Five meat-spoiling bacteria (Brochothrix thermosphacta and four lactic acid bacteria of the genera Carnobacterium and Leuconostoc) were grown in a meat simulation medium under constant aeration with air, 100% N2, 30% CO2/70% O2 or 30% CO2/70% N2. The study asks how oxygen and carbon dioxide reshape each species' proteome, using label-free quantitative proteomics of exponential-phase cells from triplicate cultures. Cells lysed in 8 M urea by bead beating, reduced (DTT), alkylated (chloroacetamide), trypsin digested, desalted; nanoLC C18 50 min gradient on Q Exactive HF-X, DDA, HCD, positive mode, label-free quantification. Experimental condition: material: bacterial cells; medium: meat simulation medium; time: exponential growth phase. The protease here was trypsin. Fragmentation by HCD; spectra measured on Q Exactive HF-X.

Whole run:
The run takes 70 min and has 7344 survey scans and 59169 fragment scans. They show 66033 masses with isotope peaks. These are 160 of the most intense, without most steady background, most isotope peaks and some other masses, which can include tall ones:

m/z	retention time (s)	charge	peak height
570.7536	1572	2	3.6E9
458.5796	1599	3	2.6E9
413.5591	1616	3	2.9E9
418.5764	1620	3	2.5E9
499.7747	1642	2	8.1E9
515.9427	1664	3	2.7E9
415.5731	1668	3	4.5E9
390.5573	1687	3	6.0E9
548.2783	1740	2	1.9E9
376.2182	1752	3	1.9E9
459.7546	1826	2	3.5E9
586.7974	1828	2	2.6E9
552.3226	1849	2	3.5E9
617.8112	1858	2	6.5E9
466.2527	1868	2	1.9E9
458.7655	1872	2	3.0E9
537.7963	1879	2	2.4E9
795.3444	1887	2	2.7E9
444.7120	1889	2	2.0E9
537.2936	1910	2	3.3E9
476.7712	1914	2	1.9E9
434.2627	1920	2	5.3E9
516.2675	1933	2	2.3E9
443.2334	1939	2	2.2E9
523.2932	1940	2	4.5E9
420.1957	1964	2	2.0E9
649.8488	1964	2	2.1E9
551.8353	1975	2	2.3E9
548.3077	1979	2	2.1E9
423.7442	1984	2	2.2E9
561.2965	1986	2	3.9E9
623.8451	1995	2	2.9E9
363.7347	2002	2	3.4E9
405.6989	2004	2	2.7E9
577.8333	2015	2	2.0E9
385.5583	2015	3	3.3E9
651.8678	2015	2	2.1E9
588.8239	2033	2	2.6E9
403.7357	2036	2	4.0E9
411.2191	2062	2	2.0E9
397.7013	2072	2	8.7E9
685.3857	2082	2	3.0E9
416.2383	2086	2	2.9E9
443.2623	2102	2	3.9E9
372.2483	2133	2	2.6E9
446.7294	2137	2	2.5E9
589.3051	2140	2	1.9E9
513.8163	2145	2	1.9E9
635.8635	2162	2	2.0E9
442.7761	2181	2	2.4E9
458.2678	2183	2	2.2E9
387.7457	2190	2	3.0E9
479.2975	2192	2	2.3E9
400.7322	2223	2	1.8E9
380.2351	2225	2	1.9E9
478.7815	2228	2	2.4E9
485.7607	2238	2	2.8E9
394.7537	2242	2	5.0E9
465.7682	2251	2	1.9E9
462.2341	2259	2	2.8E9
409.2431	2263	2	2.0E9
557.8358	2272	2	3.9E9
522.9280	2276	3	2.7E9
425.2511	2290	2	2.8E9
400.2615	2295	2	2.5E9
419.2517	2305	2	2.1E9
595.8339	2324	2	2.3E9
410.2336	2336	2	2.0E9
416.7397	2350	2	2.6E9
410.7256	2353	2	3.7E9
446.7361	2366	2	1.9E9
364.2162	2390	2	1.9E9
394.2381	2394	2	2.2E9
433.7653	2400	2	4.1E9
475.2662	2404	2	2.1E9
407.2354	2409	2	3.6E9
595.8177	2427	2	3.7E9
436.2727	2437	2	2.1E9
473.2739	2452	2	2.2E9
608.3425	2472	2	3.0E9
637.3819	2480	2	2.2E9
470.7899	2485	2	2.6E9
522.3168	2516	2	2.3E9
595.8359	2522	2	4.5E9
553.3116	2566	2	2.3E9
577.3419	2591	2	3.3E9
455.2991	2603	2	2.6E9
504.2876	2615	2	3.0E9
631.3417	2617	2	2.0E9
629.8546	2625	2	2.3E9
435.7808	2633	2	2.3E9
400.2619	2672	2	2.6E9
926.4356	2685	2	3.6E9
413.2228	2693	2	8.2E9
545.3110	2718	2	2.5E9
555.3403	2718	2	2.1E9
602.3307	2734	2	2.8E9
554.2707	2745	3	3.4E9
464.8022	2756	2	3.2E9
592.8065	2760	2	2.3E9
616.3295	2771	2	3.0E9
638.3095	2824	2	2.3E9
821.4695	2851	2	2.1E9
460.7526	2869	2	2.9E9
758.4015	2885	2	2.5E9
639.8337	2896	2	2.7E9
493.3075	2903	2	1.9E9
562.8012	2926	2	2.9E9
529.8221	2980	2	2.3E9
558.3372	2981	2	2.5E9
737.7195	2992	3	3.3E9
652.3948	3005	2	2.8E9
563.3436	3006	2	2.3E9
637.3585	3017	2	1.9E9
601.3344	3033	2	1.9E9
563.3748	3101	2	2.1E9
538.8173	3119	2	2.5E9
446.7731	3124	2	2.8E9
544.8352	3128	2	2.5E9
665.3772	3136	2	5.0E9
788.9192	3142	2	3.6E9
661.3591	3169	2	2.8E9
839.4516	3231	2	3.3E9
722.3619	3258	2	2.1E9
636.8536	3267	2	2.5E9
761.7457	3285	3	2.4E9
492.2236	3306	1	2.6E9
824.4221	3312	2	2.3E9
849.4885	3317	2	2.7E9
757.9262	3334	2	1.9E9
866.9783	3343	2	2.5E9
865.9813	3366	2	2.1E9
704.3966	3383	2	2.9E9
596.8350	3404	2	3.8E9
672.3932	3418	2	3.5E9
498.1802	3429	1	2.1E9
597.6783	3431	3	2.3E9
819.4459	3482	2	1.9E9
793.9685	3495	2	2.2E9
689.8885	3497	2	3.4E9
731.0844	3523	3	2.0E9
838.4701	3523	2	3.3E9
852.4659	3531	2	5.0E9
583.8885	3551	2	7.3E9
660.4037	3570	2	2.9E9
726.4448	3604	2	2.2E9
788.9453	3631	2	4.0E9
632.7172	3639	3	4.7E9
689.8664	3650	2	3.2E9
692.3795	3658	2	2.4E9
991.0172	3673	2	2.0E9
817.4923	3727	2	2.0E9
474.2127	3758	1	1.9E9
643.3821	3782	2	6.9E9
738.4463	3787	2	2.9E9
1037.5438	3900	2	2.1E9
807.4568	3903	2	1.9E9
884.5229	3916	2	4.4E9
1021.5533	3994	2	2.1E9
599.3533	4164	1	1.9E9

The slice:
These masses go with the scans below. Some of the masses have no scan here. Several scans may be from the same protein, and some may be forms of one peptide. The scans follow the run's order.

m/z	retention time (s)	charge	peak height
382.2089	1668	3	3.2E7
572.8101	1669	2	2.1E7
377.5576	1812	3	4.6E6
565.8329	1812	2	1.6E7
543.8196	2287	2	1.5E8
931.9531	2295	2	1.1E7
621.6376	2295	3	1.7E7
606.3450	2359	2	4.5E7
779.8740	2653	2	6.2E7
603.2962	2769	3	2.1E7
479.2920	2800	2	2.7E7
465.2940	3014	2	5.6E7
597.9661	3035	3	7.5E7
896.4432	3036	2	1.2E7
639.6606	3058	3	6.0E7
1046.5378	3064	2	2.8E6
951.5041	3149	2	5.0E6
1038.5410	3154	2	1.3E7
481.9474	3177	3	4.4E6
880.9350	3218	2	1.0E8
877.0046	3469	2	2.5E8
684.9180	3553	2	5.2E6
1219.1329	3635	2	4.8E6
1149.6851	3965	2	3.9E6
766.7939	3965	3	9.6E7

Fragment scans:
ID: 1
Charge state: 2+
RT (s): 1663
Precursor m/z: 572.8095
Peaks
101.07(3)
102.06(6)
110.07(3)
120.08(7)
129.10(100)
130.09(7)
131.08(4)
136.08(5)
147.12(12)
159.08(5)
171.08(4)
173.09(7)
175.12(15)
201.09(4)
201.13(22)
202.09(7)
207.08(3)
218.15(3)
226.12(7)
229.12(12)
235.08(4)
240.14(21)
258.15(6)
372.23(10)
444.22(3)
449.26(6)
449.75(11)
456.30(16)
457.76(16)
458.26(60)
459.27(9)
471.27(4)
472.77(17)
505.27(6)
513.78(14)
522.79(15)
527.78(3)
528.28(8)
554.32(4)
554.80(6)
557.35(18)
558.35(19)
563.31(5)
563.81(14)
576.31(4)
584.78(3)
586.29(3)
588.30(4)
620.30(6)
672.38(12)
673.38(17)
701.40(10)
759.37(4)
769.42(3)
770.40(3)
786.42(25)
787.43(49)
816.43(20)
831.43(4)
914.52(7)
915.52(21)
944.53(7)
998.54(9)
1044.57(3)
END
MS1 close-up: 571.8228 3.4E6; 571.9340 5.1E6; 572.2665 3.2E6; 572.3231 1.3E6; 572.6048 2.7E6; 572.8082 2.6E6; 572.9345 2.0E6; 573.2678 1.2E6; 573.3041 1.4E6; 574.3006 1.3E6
Sequence: AEKDEIANVR
Chance of being right: 90%
Protein: Chaperone protein ClpB (clpB, A0A1D2LWE4)
Peaks accounted for: y7+ = 816.43, y8++ = 472.77, y1+ = 175.12, precursor-H2O++ = 563.81, y6+ = 701.40, y4+ = 459.27, y8+ = 944.53, a2+ = 173.09, immonium E = 102.06, b2+ = 201.09, b4+ = 444.22

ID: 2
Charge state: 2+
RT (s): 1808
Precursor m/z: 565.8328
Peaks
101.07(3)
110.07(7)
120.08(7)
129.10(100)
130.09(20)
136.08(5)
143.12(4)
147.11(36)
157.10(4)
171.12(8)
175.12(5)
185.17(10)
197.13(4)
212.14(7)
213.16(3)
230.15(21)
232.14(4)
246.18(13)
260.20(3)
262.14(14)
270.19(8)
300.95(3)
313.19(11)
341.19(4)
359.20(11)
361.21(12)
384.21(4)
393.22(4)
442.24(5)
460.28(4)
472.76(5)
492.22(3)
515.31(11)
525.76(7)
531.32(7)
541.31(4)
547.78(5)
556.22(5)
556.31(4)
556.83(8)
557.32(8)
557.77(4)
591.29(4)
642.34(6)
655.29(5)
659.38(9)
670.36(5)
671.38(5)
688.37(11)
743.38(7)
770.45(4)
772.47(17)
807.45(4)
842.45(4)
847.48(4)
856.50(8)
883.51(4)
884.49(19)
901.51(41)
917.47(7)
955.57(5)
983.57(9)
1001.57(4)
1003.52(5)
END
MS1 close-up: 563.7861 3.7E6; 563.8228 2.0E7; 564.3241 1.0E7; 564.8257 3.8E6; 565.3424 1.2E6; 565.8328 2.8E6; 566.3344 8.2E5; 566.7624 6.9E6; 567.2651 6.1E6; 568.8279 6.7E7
Sequence: TKELQAVVDK
Chance of being right: 99%
Protein: Chaperone protein ClpB (clpB, A0A1D2LWE4)
Peaks accounted for: y1-H2O+ = 129.10, y8+ = 901.51, y1+ = 147.11, b2+ = 230.15, y1-NH3+ = 130.09, y7+ = 772.47, y2+ = 262.14, y3+ = 361.21, b3+ = 359.20, internal LQA = 313.19, y9++ = 515.31, y6+ = 659.38, internal AV = 171.12, precursor-H2O++ = 556.83, precursor-NH3++ = 557.32, internal AVV = 270.19, y5+ = 531.32, b2-H2O+ = 212.14, internal ELQA = 442.24, b6+ = 671.38, b7+ = 770.45, b3-H2O+ = 341.19, y4+ = 460.28, y8-H2O+ = 883.51, internal AV-CO = 143.12, immonium Q = 101.07

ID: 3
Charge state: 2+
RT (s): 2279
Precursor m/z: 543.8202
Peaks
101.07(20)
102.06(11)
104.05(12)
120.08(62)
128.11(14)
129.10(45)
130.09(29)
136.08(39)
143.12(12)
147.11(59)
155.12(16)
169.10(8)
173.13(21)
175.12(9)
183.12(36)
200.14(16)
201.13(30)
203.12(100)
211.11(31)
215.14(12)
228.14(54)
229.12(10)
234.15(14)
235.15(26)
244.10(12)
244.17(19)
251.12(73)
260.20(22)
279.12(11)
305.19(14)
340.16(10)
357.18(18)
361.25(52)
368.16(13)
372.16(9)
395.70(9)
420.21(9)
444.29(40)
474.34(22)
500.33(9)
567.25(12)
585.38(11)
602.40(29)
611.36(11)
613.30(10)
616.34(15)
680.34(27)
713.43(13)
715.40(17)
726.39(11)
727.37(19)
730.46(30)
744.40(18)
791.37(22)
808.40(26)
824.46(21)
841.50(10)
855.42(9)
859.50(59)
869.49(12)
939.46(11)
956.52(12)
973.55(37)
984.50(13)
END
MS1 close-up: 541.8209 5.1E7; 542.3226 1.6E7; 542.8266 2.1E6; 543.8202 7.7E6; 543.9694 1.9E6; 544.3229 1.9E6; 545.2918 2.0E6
Sequence: LNEQQITLK
Chance of being right: 99%
Protein: Chaperone protein ClpB (clpB, A0A1D2LWE4)
Peaks accounted for: y1+ = 147.11, y7+ = 859.50, b2+ = 228.14, y3+ = 361.25, y1-H2O+ = 129.10, y8+ = 973.55, b2-NH3+ = 211.11, y6+ = 730.46, y1-NH3+ = 130.09, y5+ = 602.40, y2+ = 260.20, y4+ = 474.34, immonium Q = 101.07, b3+ = 357.18, a2+ = 200.14, y6-NH3+ = 713.43, y8-NH3+ = 956.52, b6+ = 726.39, immonium E = 102.06, b5+ = 613.30, b3-NH3+ = 340.16, internal NEQ = 372.16
Another precursor seems to contribute: FMQLM[+15.9949]DSAK/2 at m/z 543.76, with b2+ = 279.12, y3+ = 305.19, y4+ = 420.21, y5+ = 567.25, y6+ = 680.34, y7+ = 808.40

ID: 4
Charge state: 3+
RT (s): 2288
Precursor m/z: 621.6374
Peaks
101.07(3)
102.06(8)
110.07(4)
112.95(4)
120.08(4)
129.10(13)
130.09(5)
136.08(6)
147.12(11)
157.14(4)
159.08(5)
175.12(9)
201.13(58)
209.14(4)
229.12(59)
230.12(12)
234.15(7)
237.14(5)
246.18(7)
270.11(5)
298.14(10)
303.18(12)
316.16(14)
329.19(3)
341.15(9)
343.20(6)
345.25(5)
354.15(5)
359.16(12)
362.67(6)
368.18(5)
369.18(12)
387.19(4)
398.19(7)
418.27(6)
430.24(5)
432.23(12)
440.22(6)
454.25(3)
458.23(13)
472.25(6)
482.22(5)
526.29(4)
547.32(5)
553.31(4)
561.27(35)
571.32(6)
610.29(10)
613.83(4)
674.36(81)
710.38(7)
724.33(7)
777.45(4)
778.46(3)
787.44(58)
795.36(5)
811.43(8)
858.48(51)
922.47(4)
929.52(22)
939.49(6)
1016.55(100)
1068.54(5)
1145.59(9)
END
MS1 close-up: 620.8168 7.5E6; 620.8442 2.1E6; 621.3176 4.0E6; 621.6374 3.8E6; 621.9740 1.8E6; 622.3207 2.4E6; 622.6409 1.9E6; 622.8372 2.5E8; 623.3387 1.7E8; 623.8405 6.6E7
Sequence: HVMNQNAEQTYEALSK
Chance of being right: 99%
Protein: Chaperone protein ClpB (clpB, A0A1D2LWE4)
Peaks accounted for: y4-NH3++ = 201.13, y1-H2O+ = 129.10, internal EQT = 359.16, y1+ = 147.12, b5+ = 610.29, internal EQT-H2O = 341.15, y7+ = 811.43, immonium E = 102.06, b7++ = 398.19, b6+ = 724.33, y2+ = 234.15, y6+ = 710.38, b6++ = 362.67, y8+ = 939.49, immonium Y = 136.08, y4+ = 418.27, b2+ = 237.14, y1-NH3+ = 130.09, b3+ = 368.18, b4+ = 482.22, b7+ = 795.36, y5+ = 547.32, b6-NH3++ = 354.15, y9+ = 1068.54, y8-NH3+ = 922.47, immonium H = 110.07, a2+ = 209.14, immonium Q = 101.07

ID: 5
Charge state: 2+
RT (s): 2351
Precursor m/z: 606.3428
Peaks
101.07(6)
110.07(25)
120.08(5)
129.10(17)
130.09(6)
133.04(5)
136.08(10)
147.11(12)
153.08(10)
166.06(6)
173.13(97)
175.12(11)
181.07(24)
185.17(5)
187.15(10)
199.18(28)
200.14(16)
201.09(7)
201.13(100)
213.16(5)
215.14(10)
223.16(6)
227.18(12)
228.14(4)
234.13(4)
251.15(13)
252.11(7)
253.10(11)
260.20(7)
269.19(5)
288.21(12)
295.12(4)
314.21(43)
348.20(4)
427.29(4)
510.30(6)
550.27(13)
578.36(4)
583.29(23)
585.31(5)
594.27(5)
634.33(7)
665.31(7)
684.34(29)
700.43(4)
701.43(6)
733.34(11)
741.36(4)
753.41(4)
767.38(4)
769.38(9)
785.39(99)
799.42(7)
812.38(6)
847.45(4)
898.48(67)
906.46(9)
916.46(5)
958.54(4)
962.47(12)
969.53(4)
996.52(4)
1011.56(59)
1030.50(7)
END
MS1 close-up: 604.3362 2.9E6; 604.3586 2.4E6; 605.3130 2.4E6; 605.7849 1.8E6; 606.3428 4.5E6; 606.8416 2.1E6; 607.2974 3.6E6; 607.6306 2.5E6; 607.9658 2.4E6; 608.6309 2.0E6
Sequence: TVIITTGTYSR
Chance of being right: 99%
Protein: tRNA uridine 5-carboxymethylaminomethyl modification enzyme MnmG (trmF, A0A1D2KGJ1)
Peaks accounted for: b2+ = 201.13, y7+ = 785.39, a2+ = 173.13, y8+ = 898.48, y9+ = 1011.56, b3+ = 314.21, y6+ = 684.34, internal II-CO = 199.18, y5+ = 583.29, internal II = 227.18, y1+ = 175.12, immonium Y = 136.08, internal IT = 215.14, internal IT-CO = 187.15, internal VI = 213.16, internal VI-CO = 185.17, b4+ = 427.29, y7-H2O+ = 767.38

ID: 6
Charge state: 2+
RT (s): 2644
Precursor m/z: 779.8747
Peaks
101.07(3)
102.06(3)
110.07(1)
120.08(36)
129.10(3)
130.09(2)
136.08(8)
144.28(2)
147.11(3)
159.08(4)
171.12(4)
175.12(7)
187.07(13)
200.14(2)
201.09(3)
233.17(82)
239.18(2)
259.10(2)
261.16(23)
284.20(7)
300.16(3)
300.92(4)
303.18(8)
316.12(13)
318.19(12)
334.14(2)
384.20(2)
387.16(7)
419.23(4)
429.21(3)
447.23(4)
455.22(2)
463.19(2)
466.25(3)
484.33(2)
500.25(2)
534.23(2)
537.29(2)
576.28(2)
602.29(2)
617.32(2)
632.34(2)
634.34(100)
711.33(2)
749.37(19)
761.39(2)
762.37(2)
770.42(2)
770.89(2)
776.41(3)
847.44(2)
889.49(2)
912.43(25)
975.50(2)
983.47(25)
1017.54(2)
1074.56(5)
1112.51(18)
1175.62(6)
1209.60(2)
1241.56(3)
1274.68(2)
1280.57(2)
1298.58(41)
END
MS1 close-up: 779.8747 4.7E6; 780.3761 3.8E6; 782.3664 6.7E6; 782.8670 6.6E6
Sequence: FIGEEAYDPAYGAR
Chance of being right: 99%
Protein: Chaperone protein ClpB (clpB, A0A1D2LWE4)
Peaks accounted for: y6+ = 634.34, a2+ = 233.17, y12+ = 1298.58, immonium F = 120.08, y8+ = 912.43, y9+ = 983.47, b2+ = 261.16, y7+ = 749.37, y10+ = 1112.51, internal GEE = 316.12, internal GE = 187.07, b3+ = 318.19, immonium Y = 136.08, y3+ = 303.18, y1+ = 175.12, internal GEEA = 387.16, internal IG = 171.12, internal GE-CO = 159.08, a4+ = 419.23, b4+ = 447.23, y11+ = 1241.56, y4+ = 466.25, internal IGE = 300.16, internal EA = 201.09, immonium E = 102.06, b5+ = 576.28, internal EE = 259.10, y6-NH3+ = 617.32, y12-H2O+ = 1280.57, y5+ = 537.29

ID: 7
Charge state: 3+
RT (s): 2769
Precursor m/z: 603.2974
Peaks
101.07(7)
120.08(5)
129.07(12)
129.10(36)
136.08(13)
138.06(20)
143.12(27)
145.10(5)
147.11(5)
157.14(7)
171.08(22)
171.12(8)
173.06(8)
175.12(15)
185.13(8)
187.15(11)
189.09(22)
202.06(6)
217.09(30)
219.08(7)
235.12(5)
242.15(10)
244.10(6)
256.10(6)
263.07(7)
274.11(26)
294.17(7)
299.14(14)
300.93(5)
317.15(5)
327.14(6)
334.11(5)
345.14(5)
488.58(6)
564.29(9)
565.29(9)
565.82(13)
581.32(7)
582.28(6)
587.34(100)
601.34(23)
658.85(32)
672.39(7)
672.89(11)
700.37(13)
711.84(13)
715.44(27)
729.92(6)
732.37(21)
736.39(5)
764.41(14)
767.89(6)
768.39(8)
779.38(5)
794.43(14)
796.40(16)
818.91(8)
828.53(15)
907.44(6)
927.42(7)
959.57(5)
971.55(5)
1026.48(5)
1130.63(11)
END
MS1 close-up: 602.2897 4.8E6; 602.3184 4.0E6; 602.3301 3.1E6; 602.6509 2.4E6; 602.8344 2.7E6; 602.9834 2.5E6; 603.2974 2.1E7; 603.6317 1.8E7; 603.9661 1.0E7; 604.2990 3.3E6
Sequence: TDGAM[+15.9949]DAGNMLKPMLAR
Chance of being right: 99%
Protein: Chaperone protein ClpB (clpB, A0A1D2LWE4)
Peaks accounted for: y5+ = 587.34, y12++ = 658.85, b2+ = 217.09, y6+ = 715.44, b3+ = 274.11, y11++ = 601.34, a2+ = 189.09, y13++ = 732.37, y15++ = 796.40, y1+ = 175.12, y7+ = 828.53, y15-CH4SO++ = 764.41, y10++ = 565.82, y13-CH4SO++ = 700.37, internal GA = 129.07, y10+ = 1130.63, internal DG = 173.06, internal LA = 185.13, internal M[+15.9949]D = 263.07, y5++ = 294.17, internal GA-CO = 101.07, internal AM[+15.9949] = 219.08, internal LA-CO = 157.14, y14++ = 767.89, b3-H2O+ = 256.10, b4-H2O+ = 327.14, internal DGA = 244.10, b4+ = 345.14, y8+ = 959.57, a4+ = 317.15, internal AM[+15.9949]D = 334.11

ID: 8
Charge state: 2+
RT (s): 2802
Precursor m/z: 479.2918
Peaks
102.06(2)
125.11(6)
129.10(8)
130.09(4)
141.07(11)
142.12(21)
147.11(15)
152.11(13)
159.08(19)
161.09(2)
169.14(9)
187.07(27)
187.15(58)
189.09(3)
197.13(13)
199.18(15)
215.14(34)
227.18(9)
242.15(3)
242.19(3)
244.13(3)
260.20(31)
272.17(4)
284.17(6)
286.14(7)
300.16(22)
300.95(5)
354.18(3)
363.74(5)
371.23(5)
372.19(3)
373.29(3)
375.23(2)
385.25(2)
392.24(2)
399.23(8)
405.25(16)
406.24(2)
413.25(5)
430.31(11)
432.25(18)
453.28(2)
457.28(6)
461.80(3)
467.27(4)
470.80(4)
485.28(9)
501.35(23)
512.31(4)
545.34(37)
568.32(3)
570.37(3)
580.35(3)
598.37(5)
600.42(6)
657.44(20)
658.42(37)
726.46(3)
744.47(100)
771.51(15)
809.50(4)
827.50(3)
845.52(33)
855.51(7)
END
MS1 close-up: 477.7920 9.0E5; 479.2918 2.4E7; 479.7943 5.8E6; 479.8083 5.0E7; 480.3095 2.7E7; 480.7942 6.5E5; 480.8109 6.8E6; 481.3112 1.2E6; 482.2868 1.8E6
Sequence: GEIIIGDIK
Chance of being right: 99%
Protein: tRNA uridine 5-carboxymethylaminomethyl modification enzyme MnmG (trmF, A0A1D2KGJ1)
Peaks accounted for: y5+ = 545.34, y6+ = 658.42, y2+ = 260.20, b2+ = 187.07, b3+ = 300.16, a2+ = 159.08, y4+ = 432.25, y7+ = 771.51, y1+ = 147.11, y1-H2O+ = 129.10, internal IIGD = 399.23, internal IGD = 286.14, b4+ = 413.25, a3+ = 272.17, y1-NH3+ = 130.09, y2-H2O+ = 242.19, immonium E = 102.06, a4+ = 385.25, y3+ = 375.23
Another precursor seems to contribute: LTSGVAGLLK/2 at m/z 479.81, with b2+ = 215.14, y3+ = 373.29, y4+ = 430.31, y5+ = 501.35, y6+ = 600.42, y7+ = 657.44, y8+ = 744.47, y9+ = 845.52

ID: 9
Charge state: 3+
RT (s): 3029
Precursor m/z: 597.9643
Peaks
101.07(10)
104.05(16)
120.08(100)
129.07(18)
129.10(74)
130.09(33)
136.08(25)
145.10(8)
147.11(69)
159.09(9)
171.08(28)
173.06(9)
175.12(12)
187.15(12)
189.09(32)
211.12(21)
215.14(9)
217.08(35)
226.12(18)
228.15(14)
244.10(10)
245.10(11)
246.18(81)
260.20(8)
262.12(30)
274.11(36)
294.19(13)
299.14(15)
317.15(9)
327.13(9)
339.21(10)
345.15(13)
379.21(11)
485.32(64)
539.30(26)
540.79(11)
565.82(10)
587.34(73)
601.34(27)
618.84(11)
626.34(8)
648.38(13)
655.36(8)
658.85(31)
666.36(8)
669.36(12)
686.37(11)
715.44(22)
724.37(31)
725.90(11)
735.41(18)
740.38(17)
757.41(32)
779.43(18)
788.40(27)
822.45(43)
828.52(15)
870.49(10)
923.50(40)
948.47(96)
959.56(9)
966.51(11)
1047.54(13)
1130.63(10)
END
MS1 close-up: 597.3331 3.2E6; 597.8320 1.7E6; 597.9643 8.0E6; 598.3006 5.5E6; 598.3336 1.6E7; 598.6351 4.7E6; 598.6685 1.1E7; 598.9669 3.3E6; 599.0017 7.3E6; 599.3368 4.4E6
Against scan 7, this peptide measures about 16.00 Da lighter. The peaks in common include that scan's y5+, y6+, y7+, y8+, y10+, y10++, y11++ and y12++. Shifted by that mass, divided by the ion's charge: scan 7's y13++ to 724.37, y15++ to 788.40.
Sequence: TDGAMDAGNMLKPMLAR
Chance of being right: 99%
Protein: Chaperone protein ClpB (clpB, A0A1D2LWE4)
Peaks accounted for: y5+ = 587.34, b3+ = 274.11, b2+ = 217.08, a2+ = 189.09, y13++ = 724.37, y12++ = 658.85, y11++ = 601.34, y15++ = 788.40, y6+ = 715.44, immonium M = 104.05, y7+ = 828.52, y2-H2O+ = 228.15, b4+ = 345.15, y1+ = 175.12, y10++ = 565.82, y10+ = 1130.63, internal DGA = 244.10, b4-H2O+ = 327.13, a4+ = 317.15, y8+ = 959.56

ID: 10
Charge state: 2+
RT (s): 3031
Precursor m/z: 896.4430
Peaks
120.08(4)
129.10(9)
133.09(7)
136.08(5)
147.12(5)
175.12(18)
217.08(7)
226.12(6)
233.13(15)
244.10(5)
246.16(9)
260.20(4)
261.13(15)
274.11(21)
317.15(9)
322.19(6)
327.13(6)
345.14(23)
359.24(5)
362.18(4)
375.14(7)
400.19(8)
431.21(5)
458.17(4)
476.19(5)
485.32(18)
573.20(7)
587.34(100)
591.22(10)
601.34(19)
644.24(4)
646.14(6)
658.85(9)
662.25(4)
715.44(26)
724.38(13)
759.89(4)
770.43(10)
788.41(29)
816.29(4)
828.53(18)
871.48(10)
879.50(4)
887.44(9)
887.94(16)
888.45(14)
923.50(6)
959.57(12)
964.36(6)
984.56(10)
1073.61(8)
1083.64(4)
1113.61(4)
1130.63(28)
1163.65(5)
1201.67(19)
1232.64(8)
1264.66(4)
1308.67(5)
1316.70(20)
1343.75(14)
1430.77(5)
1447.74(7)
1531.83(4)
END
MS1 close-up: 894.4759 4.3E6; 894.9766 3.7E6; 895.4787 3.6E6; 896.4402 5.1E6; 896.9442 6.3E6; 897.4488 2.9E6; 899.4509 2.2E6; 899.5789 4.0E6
The same neutral mass as scan 9, at another charge and at about the same time. The peaks in common include scan 9's y6+, y7+, y8+, y10+, y11++, y12++, y13++ and y15++.
Sequence: TDGAMDAGNMLKPMLAR
Chance of being right: 99%
Protein: Chaperone protein ClpB (clpB, A0A1D2LWE4)
Peaks accounted for: y5+ = 587.34, y15++ = 788.41, y10+ = 1130.63, y6+ = 715.44, b4+ = 345.14, b3+ = 274.11, y12+ = 1316.70, y11++ = 601.34, y11+ = 1201.67, y1+ = 175.12, y7+ = 828.53, precursor-NH3++ = 887.94, y13++ = 724.38, y8+ = 959.57, b6+ = 591.22, y12++ = 658.85, a4+ = 317.15, y2+ = 246.16, precursor-H2O++ = 887.44, y9+ = 1073.61, b6-H2O+ = 573.20, internal DGAM = 375.14, y13+ = 1447.74, b2+ = 217.08, b10+ = 964.36, b4-H2O+ = 327.13, b5+ = 476.19, internal DGA = 244.10, y3+ = 359.24, b7+ = 662.25, b7-H2O+ = 644.24, b9-NH3+ = 816.29, y14++ = 759.89, b5-H2O+ = 458.17, y10-NH3+ = 1113.61

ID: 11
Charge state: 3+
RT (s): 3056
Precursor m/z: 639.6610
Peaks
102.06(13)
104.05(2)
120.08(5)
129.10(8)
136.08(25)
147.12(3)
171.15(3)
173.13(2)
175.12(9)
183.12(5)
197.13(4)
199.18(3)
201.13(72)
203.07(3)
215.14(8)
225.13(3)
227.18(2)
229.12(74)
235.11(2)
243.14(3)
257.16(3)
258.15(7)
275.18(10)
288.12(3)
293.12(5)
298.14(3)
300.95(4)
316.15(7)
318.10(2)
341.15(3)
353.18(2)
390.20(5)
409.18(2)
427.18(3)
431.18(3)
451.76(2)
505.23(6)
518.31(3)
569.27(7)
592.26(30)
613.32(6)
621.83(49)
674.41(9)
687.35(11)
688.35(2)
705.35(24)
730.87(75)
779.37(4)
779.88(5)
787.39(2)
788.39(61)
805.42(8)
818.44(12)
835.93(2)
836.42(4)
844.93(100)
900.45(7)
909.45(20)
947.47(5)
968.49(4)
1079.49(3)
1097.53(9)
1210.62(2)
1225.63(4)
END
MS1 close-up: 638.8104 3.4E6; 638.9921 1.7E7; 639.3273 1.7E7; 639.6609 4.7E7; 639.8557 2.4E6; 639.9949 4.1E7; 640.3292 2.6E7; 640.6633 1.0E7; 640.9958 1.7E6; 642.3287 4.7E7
Sequence: VEIDSMPNELDEITRR
Chance of being right: 99%
Protein: Chaperone protein ClpB (clpB, A0A1D2LWE4)
Peaks accounted for: y14++ = 844.93, y12++ = 730.87, b2+ = 229.12, a2+ = 201.13, y13++ = 788.39, y10++ = 621.83, y15++ = 909.45, immonium E = 102.06, y11++ = 687.35, y5+ = 674.41, y1+ = 175.12, internal IT = 215.14, y15-H2O++ = 900.45, internal IDS = 316.15, internal PNELD = 569.27, y10-NH3++ = 613.32, y14-NH3++ = 836.42, y10-NH3+ = 1225.63, internal IT-H2O = 197.13, internal EI = 243.14, internal PNE = 341.15, internal DS = 203.07, internal IDS-H2O = 298.14, internal EI-H2O = 225.13, y14-H2O++ = 835.93, immonium M = 104.05, y7++ = 451.76

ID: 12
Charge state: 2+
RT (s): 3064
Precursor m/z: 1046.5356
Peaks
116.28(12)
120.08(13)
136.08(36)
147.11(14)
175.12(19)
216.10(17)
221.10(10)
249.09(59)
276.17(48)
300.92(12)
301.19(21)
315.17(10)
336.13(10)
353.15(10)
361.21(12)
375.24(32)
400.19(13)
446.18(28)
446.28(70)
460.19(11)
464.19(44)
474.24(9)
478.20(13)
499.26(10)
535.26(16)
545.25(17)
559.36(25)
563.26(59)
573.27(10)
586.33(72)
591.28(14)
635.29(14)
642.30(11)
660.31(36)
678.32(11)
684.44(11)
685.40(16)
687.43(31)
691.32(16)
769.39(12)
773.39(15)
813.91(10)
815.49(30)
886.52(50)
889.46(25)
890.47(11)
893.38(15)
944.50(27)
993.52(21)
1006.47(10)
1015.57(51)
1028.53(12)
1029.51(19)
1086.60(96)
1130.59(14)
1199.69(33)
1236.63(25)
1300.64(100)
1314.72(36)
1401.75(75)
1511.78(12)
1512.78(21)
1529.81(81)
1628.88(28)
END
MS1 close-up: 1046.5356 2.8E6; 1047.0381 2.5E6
Sequence: M[+15.9949]TSQVQSDIAEAQQIAVTR
Chance of being right: 99%
Protein: Chaperone protein ClpB (clpB, A0A1D2LWE4)
Peaks accounted for: y10+ = 1086.60, y14+ = 1529.81, y13+ = 1401.75, y4+ = 446.28, b2+ = 249.09, b5+ = 563.26, y9+ = 1015.57, y8+ = 886.52, y2+ = 276.17, b4+ = 464.19, y12+ = 1314.72, y11+ = 1199.69, y3+ = 375.24, y6+ = 687.43, y7+ = 815.49, y15+ = 1628.88, b4-H2O+ = 446.18, y5+ = 559.36, y14-NH3+ = 1512.78, y1+ = 175.12, b5-H2O+ = 545.25, internal SQ = 216.10, a5+ = 535.26, b6+ = 691.32, b8+ = 893.38, b4-CH4SO+ = 400.19, b3+ = 336.13, b5-CH4SO+ = 499.26, a2+ = 221.10, b9+ = 1006.47, internal SQV = 315.17

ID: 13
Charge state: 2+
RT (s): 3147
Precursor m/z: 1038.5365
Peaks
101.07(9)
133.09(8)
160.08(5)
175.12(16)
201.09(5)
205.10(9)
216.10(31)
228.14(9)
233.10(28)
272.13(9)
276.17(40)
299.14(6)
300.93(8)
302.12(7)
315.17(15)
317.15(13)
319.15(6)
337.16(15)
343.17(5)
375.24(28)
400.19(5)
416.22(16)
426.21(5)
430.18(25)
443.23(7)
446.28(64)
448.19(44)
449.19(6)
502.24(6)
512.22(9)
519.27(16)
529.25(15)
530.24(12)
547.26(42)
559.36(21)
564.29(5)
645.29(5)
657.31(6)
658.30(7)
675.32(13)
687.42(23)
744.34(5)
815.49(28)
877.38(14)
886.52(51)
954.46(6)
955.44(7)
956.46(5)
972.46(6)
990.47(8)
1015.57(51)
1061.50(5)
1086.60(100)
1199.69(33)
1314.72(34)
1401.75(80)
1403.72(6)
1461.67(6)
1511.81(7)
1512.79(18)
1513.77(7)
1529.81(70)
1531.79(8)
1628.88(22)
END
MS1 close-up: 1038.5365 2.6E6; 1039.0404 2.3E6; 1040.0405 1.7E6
Against scan 12, this peptide measures about 16.00 Da lighter. Recurring here: that scan's y8+, y9+, y10+, y11+, y12+, y13+, y14+ and y15+. Shifted by that mass: that scan's b2+ to 233.10, b4+ to 448.19, b5+ to 547.26, b6+ to 675.32, b8+ to 877.38.
Sequence: MTSQVQSDIAEAQQIAVTR
Chance of being right: 99%
Protein: Chaperone protein ClpB (clpB, A0A1D2LWE4)
Peaks accounted for: y10+ = 1086.60, y13+ = 1401.75, y14+ = 1529.81, y4+ = 446.28, y8+ = 886.52, y9+ = 1015.57, b4+ = 448.19, b5+ = 547.26, y2+ = 276.17, y12+ = 1314.72, y11+ = 1199.69, internal SQ = 216.10, b2+ = 233.10, y3+ = 375.24, y7+ = 815.49, b4-H2O+ = 430.18, y6+ = 687.42, y15+ = 1628.88, y5+ = 559.36, y14-NH3+ = 1512.79, y1+ = 175.12, internal TSQV = 416.22, a5+ = 519.27, internal SQV = 315.17, b5-H2O+ = 529.25, b8+ = 877.38, b6+ = 675.32, internal TSQ = 317.15, internal QV = 228.14, internal AEA = 272.13, a2+ = 205.10, immonium Q = 101.07, b9+ = 990.47, y14-H2O+ = 1511.81, b3-H2O+ = 302.12, internal SQVQ = 443.23, b6-NH3+ = 658.30, b6-H2O+ = 657.31, b9-H2O+ = 972.46, internal TSQ-H2O = 299.14, b10+ = 1061.50, internal AE = 201.09, b7-H2O+ = 744.34, internal AEAQ = 400.19

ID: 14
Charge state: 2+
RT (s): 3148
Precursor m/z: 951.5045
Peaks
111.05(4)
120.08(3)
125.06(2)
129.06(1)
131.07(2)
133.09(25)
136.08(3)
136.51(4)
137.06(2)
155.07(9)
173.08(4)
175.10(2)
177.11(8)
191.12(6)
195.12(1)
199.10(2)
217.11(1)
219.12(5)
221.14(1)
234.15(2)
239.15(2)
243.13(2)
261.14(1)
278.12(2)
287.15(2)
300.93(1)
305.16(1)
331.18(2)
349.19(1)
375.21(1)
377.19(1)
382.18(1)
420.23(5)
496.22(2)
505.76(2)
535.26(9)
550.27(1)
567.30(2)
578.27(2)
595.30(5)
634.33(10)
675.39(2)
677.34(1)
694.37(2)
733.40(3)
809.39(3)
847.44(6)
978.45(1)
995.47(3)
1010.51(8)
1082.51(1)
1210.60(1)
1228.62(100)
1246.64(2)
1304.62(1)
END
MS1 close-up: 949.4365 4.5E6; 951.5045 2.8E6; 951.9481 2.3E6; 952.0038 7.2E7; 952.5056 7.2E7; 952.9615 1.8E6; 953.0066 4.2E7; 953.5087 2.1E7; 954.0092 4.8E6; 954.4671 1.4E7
Sequence: LVQESVTQEEIADVVSR
Chance of being right: 60%
Protein: Chaperone protein ClpB (clpB, A0A1D2LWE4), if the peptide is right
Peaks accounted for: y11-H2O+ = 1228.62, y11+ = 1246.64

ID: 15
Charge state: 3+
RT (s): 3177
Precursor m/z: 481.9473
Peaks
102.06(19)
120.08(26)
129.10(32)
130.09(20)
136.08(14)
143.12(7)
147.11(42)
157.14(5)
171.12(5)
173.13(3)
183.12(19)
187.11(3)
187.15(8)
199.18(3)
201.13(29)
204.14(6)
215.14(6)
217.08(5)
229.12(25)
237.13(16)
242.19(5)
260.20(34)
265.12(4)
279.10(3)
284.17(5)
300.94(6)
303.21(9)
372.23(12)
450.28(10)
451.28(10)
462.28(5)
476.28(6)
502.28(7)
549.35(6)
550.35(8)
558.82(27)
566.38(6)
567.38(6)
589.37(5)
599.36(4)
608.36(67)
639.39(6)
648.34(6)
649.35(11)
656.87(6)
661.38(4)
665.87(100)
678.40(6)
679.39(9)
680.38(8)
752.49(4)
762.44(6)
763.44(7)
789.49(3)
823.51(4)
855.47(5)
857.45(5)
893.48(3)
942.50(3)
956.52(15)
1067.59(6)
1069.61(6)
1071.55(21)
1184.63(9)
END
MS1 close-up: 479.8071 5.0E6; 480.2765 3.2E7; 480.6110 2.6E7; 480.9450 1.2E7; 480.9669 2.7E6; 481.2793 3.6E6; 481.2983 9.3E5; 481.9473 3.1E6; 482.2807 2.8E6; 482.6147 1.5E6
Sequence: LDVLREELSELK
Chance of being right: 99%
Protein: Chaperone protein ClpB (clpB, A0A1D2LWE4)
Peaks accounted for: y11++ = 665.87, y10++ = 608.36, y1+ = 147.11, y2+ = 260.20, y1-H2O+ = 129.10, a2+ = 201.13, y9++ = 558.82, b2+ = 229.12, y1-NH3+ = 130.09, immonium E = 102.06, b10+ = 1184.63, y8++ = 502.28, y4+ = 476.28, y11-H2O++ = 656.87, y2-H2O+ = 242.19, internal SE = 217.08, b7+ = 855.47, y5+ = 589.37, y10-H2O++ = 599.36

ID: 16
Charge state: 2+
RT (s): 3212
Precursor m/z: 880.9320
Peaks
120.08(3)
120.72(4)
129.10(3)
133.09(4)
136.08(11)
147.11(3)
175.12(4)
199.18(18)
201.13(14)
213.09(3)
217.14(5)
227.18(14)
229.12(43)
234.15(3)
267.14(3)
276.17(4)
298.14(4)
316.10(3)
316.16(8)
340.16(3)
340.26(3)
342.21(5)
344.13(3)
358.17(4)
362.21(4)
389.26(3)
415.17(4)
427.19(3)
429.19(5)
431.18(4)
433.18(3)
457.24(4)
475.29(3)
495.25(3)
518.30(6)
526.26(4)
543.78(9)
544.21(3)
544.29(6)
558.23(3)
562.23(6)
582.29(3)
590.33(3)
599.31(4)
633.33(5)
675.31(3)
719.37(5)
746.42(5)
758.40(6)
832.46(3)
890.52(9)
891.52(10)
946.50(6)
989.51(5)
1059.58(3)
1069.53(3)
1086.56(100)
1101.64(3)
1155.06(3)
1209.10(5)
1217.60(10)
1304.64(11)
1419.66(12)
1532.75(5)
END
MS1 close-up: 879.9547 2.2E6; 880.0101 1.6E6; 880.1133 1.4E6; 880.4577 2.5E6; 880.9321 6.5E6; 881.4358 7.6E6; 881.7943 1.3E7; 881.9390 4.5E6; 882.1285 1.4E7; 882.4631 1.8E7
Against scan 11, this peptide measures about 156.11 Da lighter. Recurring here: scan 11's b2+ and y1+. Shifted by that mass, divided by the ion's charge: scan 11's y5+ to 518.30 (y4+ here), y10++ to 543.78 (y9++ here).
Sequence: VEIDSMPNELDEITR
Chance of being right: 99%
Protein: Chaperone protein ClpB (clpB, A0A1D2LWE4)
Peaks accounted for: y9+ = 1086.56, b2+ = 229.12, a2+ = 201.13, y12+ = 1419.66, y11+ = 1304.64, y10+ = 1217.60, y9++ = 543.78, internal IDS = 316.16, y4+ = 518.30, y6+ = 746.42, y13+ = 1532.75, y8+ = 989.51, b3+ = 342.21, y5+ = 633.33, b5-H2O+ = 526.26, b4+ = 457.24, y2+ = 276.17, internal EID = 358.17, internal IDS-H2O = 298.14, y1+ = 175.12, y9-NH3+ = 1069.53, y3+ = 389.26, internal EID-H2O = 340.16, b6+ = 675.31, y8++ = 495.25

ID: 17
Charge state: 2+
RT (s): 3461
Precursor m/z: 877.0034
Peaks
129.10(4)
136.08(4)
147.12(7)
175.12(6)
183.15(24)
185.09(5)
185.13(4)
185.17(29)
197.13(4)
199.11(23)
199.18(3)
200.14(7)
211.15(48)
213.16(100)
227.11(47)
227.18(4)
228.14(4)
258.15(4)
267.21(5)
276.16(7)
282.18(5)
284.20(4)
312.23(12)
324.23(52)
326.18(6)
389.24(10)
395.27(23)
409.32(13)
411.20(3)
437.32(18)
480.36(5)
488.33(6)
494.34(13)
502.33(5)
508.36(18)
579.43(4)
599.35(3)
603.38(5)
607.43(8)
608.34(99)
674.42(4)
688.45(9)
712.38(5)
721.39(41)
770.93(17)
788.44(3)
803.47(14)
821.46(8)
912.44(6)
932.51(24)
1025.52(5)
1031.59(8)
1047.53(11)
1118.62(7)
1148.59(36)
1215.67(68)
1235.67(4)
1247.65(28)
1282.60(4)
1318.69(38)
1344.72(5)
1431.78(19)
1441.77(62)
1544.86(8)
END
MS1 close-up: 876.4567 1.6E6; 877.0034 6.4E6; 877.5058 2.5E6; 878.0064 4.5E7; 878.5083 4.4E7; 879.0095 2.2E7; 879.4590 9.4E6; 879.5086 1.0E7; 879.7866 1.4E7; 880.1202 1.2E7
Sequence: VLVPEPSVEDTVSILR
Chance of being right: 99%
Protein: Chaperone protein ClpB (clpB, A0A1D2LWE4)
Peaks accounted for: b2+ = 213.16, y11++ = 608.34, y11+ = 1215.67, y13+ = 1441.77, internal PE = 227.11, y13++ = 721.39, a2+ = 185.17, y8+ = 932.51, internal PE-CO = 199.11, y14++ = 770.93, y7+ = 803.47, b3+ = 312.23, y6+ = 688.45, y9+ = 1031.59, y10+ = 1118.62, internal VPE = 326.18, y1+ = 175.12, y4+ = 488.33, internal PS = 185.09, y13-H2O++ = 712.38, y12+ = 1344.72, internal IL = 227.18, internal VP = 197.13, internal IL-CO = 199.18

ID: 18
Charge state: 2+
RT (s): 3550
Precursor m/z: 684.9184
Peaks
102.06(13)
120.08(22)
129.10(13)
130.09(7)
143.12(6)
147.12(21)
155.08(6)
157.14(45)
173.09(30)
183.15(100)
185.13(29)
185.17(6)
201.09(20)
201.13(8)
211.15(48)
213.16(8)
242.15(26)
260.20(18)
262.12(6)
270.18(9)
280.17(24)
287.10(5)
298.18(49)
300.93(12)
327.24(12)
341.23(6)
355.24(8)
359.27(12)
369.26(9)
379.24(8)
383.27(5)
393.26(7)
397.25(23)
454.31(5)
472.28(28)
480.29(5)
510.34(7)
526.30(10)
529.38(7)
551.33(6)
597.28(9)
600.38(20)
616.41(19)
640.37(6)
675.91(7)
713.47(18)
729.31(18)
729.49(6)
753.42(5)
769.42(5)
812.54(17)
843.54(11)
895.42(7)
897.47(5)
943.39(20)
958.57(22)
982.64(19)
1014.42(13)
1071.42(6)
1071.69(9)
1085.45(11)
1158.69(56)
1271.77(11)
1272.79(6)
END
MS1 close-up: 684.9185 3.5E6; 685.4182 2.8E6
Sequence: PLSLDNISGIVLK
Chance of being right: 99%
Protein: Chaperone protein ClpB (clpB, A0A1D2LWE4)
Peaks accounted for: a2+ = 183.15, y11+ = 1158.69, b3+ = 298.18, b2+ = 211.15, b3-H2O+ = 280.17, y9+ = 958.57, y1+ = 147.12, y6+ = 616.41, y2+ = 260.20, y1-H2O+ = 129.10, y3+ = 359.27, y8+ = 843.54, y12+ = 1271.77, b5+ = 526.30, a3+ = 270.18, internal LS = 201.13, internal IV = 213.16, precursor-H2O++ = 675.91, y1-NH3+ = 130.09, b4-H2O+ = 393.26, y5+ = 529.38, internal IV-CO = 185.17, y7+ = 729.49, internal GIVL = 383.27, b7+ = 753.42

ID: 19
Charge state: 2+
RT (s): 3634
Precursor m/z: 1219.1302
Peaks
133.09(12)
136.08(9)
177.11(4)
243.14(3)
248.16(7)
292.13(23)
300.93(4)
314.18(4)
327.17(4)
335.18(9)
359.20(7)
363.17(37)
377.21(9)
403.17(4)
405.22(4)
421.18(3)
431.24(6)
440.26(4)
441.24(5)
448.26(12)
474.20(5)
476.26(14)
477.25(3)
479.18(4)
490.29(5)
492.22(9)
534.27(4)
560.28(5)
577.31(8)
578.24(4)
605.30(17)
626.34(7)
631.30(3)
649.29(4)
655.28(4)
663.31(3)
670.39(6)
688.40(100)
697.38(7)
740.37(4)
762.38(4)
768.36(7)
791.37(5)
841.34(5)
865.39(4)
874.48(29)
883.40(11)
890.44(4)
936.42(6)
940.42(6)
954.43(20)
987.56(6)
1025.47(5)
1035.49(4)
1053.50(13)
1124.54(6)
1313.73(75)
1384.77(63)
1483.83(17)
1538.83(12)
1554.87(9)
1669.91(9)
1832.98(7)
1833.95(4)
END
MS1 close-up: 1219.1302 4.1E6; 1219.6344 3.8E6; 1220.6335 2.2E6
Sequence: AGYAIEYDAVAPTQLWPTLETK
Chance of being right: 99%
Protein: tRNA uridine 5-carboxymethylaminomethyl modification enzyme MnmG (trmF, A0A1D2KGJ1)
Peaks accounted for: y6+ = 688.40, y11+ = 1313.73, y12+ = 1384.77, b4+ = 363.17, y7+ = 874.48, b3+ = 292.13, b9+ = 954.43, y13+ = 1483.83, b6+ = 605.30, b5+ = 476.26, b10+ = 1053.50, a5+ = 448.26, b8+ = 883.40, immonium Y = 136.08, y14+ = 1554.87, y15+ = 1669.91, y3+ = 377.21, a4+ = 335.18, a6+ = 577.31, y2+ = 248.16, y3-H2O+ = 359.20, b7+ = 768.36, y16+ = 1832.98, internal PTQLW = 626.34, y8+ = 987.56, b9-H2O+ = 936.42, b11+ = 1124.54, y6-H2O+ = 670.39, internal PTLE = 441.24, y4+ = 490.29, internal GYAI = 405.22, b8-H2O+ = 865.39, internal PTQL = 440.26, internal PTQ = 327.17, internal EYDA = 479.18, internal AIE = 314.18, a7+ = 740.37, b10-H2O+ = 1035.49, internal IE = 243.14

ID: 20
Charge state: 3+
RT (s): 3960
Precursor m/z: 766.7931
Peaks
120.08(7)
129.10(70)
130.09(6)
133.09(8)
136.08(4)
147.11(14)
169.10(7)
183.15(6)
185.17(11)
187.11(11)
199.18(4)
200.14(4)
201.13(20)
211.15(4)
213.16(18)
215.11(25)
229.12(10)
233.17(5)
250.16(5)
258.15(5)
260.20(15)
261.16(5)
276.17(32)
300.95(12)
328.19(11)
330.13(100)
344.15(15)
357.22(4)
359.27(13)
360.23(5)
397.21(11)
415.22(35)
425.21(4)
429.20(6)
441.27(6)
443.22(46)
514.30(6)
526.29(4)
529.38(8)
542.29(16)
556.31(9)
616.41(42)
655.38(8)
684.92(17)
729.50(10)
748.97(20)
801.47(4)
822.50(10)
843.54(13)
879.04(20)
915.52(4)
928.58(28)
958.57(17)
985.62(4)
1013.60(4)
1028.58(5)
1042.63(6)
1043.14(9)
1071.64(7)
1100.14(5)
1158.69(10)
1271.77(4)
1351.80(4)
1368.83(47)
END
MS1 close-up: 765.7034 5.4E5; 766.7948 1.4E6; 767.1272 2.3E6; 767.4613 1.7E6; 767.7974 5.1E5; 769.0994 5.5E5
Compared with scan 18, the neutral mass is about 929.54 Da heavier. The peaks in common include scan 18's y3+, y5+, y6+, y7+, y8+, y9+, y11+ and y12+.
Sequence: VDDIVLFKPLSLDNISGIVLK
Chance of being right: 99%
Protein: Chaperone protein ClpB (clpB, A0A1D2LWE4)
Peaks accounted for: b3+ = 330.13, y1-H2O+ = 129.10, y13+ = 1368.83, b4+ = 443.22, y6+ = 616.41, a4+ = 415.22, internal FK = 276.17, y17++ = 928.58, b2+ = 215.11, y14++ = 748.97, y16++ = 879.04, internal LS = 201.13, internal IV = 213.16, y13++ = 684.92, y9+ = 958.57, b5+ = 542.29, internal DDI = 344.15, y2+ = 260.20, y1+ = 147.11, y3+ = 359.27, y8+ = 843.54, a2+ = 187.11, internal DIV = 328.19, internal IV-CO = 185.17, y11+ = 1158.69, y7+ = 729.50, y15++ = 822.50, internal DI = 229.12, y5+ = 529.38, b6+ = 655.38, immonium F = 120.08, y10+ = 1071.64, y19++ = 1042.63, internal PL-CO = 183.15, b9++ = 514.30, internal DIVL = 441.27, y1-NH3+ = 130.09, internal LF = 261.16, internal ISG = 258.15, y20++ = 1100.14, internal VLF = 360.23, internal LF-CO = 233.17, internal PLSLD = 526.29, y13-NH3+ = 1351.80, b4-H2O+ = 425.21, y12+ = 1271.77, internal PL = 211.15, internal SGIV = 357.22

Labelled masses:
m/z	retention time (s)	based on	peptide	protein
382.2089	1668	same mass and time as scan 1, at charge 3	AEKDEIANVR	clpB
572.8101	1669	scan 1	AEKDEIANVR	clpB
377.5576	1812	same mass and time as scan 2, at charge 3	TKELQAVVDK	clpB
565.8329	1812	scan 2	TKELQAVVDK	clpB
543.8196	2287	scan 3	LNEQQITLK	clpB
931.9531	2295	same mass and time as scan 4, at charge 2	HVMNQNAEQTYEALSK	clpB
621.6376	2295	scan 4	HVMNQNAEQTYEALSK	clpB
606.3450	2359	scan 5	TVIITTGTYSR	trmF
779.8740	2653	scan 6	FIGEEAYDPAYGAR	clpB
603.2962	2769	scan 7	TDGAM[+15.9949]DAGNMLKPMLAR	clpB
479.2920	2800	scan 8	GEIIIGDIK	trmF
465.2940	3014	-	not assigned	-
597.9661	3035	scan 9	TDGAMDAGNMLKPMLAR	clpB
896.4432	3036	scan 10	TDGAMDAGNMLKPMLAR	clpB
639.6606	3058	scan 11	VEIDSMPNELDEITRR	clpB
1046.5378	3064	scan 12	M[+15.9949]TSQVQSDIAEAQQIAVTR	clpB
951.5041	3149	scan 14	LVQESVTQEEIADVVSR (uncertain)	clpB, if the peptide is right
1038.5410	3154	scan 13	MTSQVQSDIAEAQQIAVTR	clpB
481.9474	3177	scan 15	LDVLREELSELK	clpB
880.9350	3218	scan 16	VEIDSMPNELDEITR	clpB
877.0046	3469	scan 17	VLVPEPSVEDTVSILR	clpB
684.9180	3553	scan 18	PLSLDNISGIVLK	clpB
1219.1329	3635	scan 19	AGYAIEYDAVAPTQLWPTLETK	trmF
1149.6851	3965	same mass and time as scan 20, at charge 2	VDDIVLFKPLSLDNISGIVLK	clpB
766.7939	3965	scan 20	VDDIVLFKPLSLDNISGIVLK	clpB

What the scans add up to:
- Scans 1, 2, 3, 4, 6, 7, 9, 10, 11, 12, 13, 15, 16, 17, 18 and 20: 13 peptides of Chaperone protein ClpB (clpB, A0A1D2LWE4). These scans cover residues 6-24, 132-141, 147-162, 288-304, 335-350, 402-417, 440-451, 463-472, 760-780, 789-797 and 805-818 of its 862 residues. Scan 14 may belong here too.
- Scans 5, 8 and 19: 3 peptides of tRNA uridine 5-carboxymethylaminomethyl modification enzyme MnmG (trmF, A0A1D2KGJ1). These scans cover residues 152-171 and 340-361 of its 631 residues.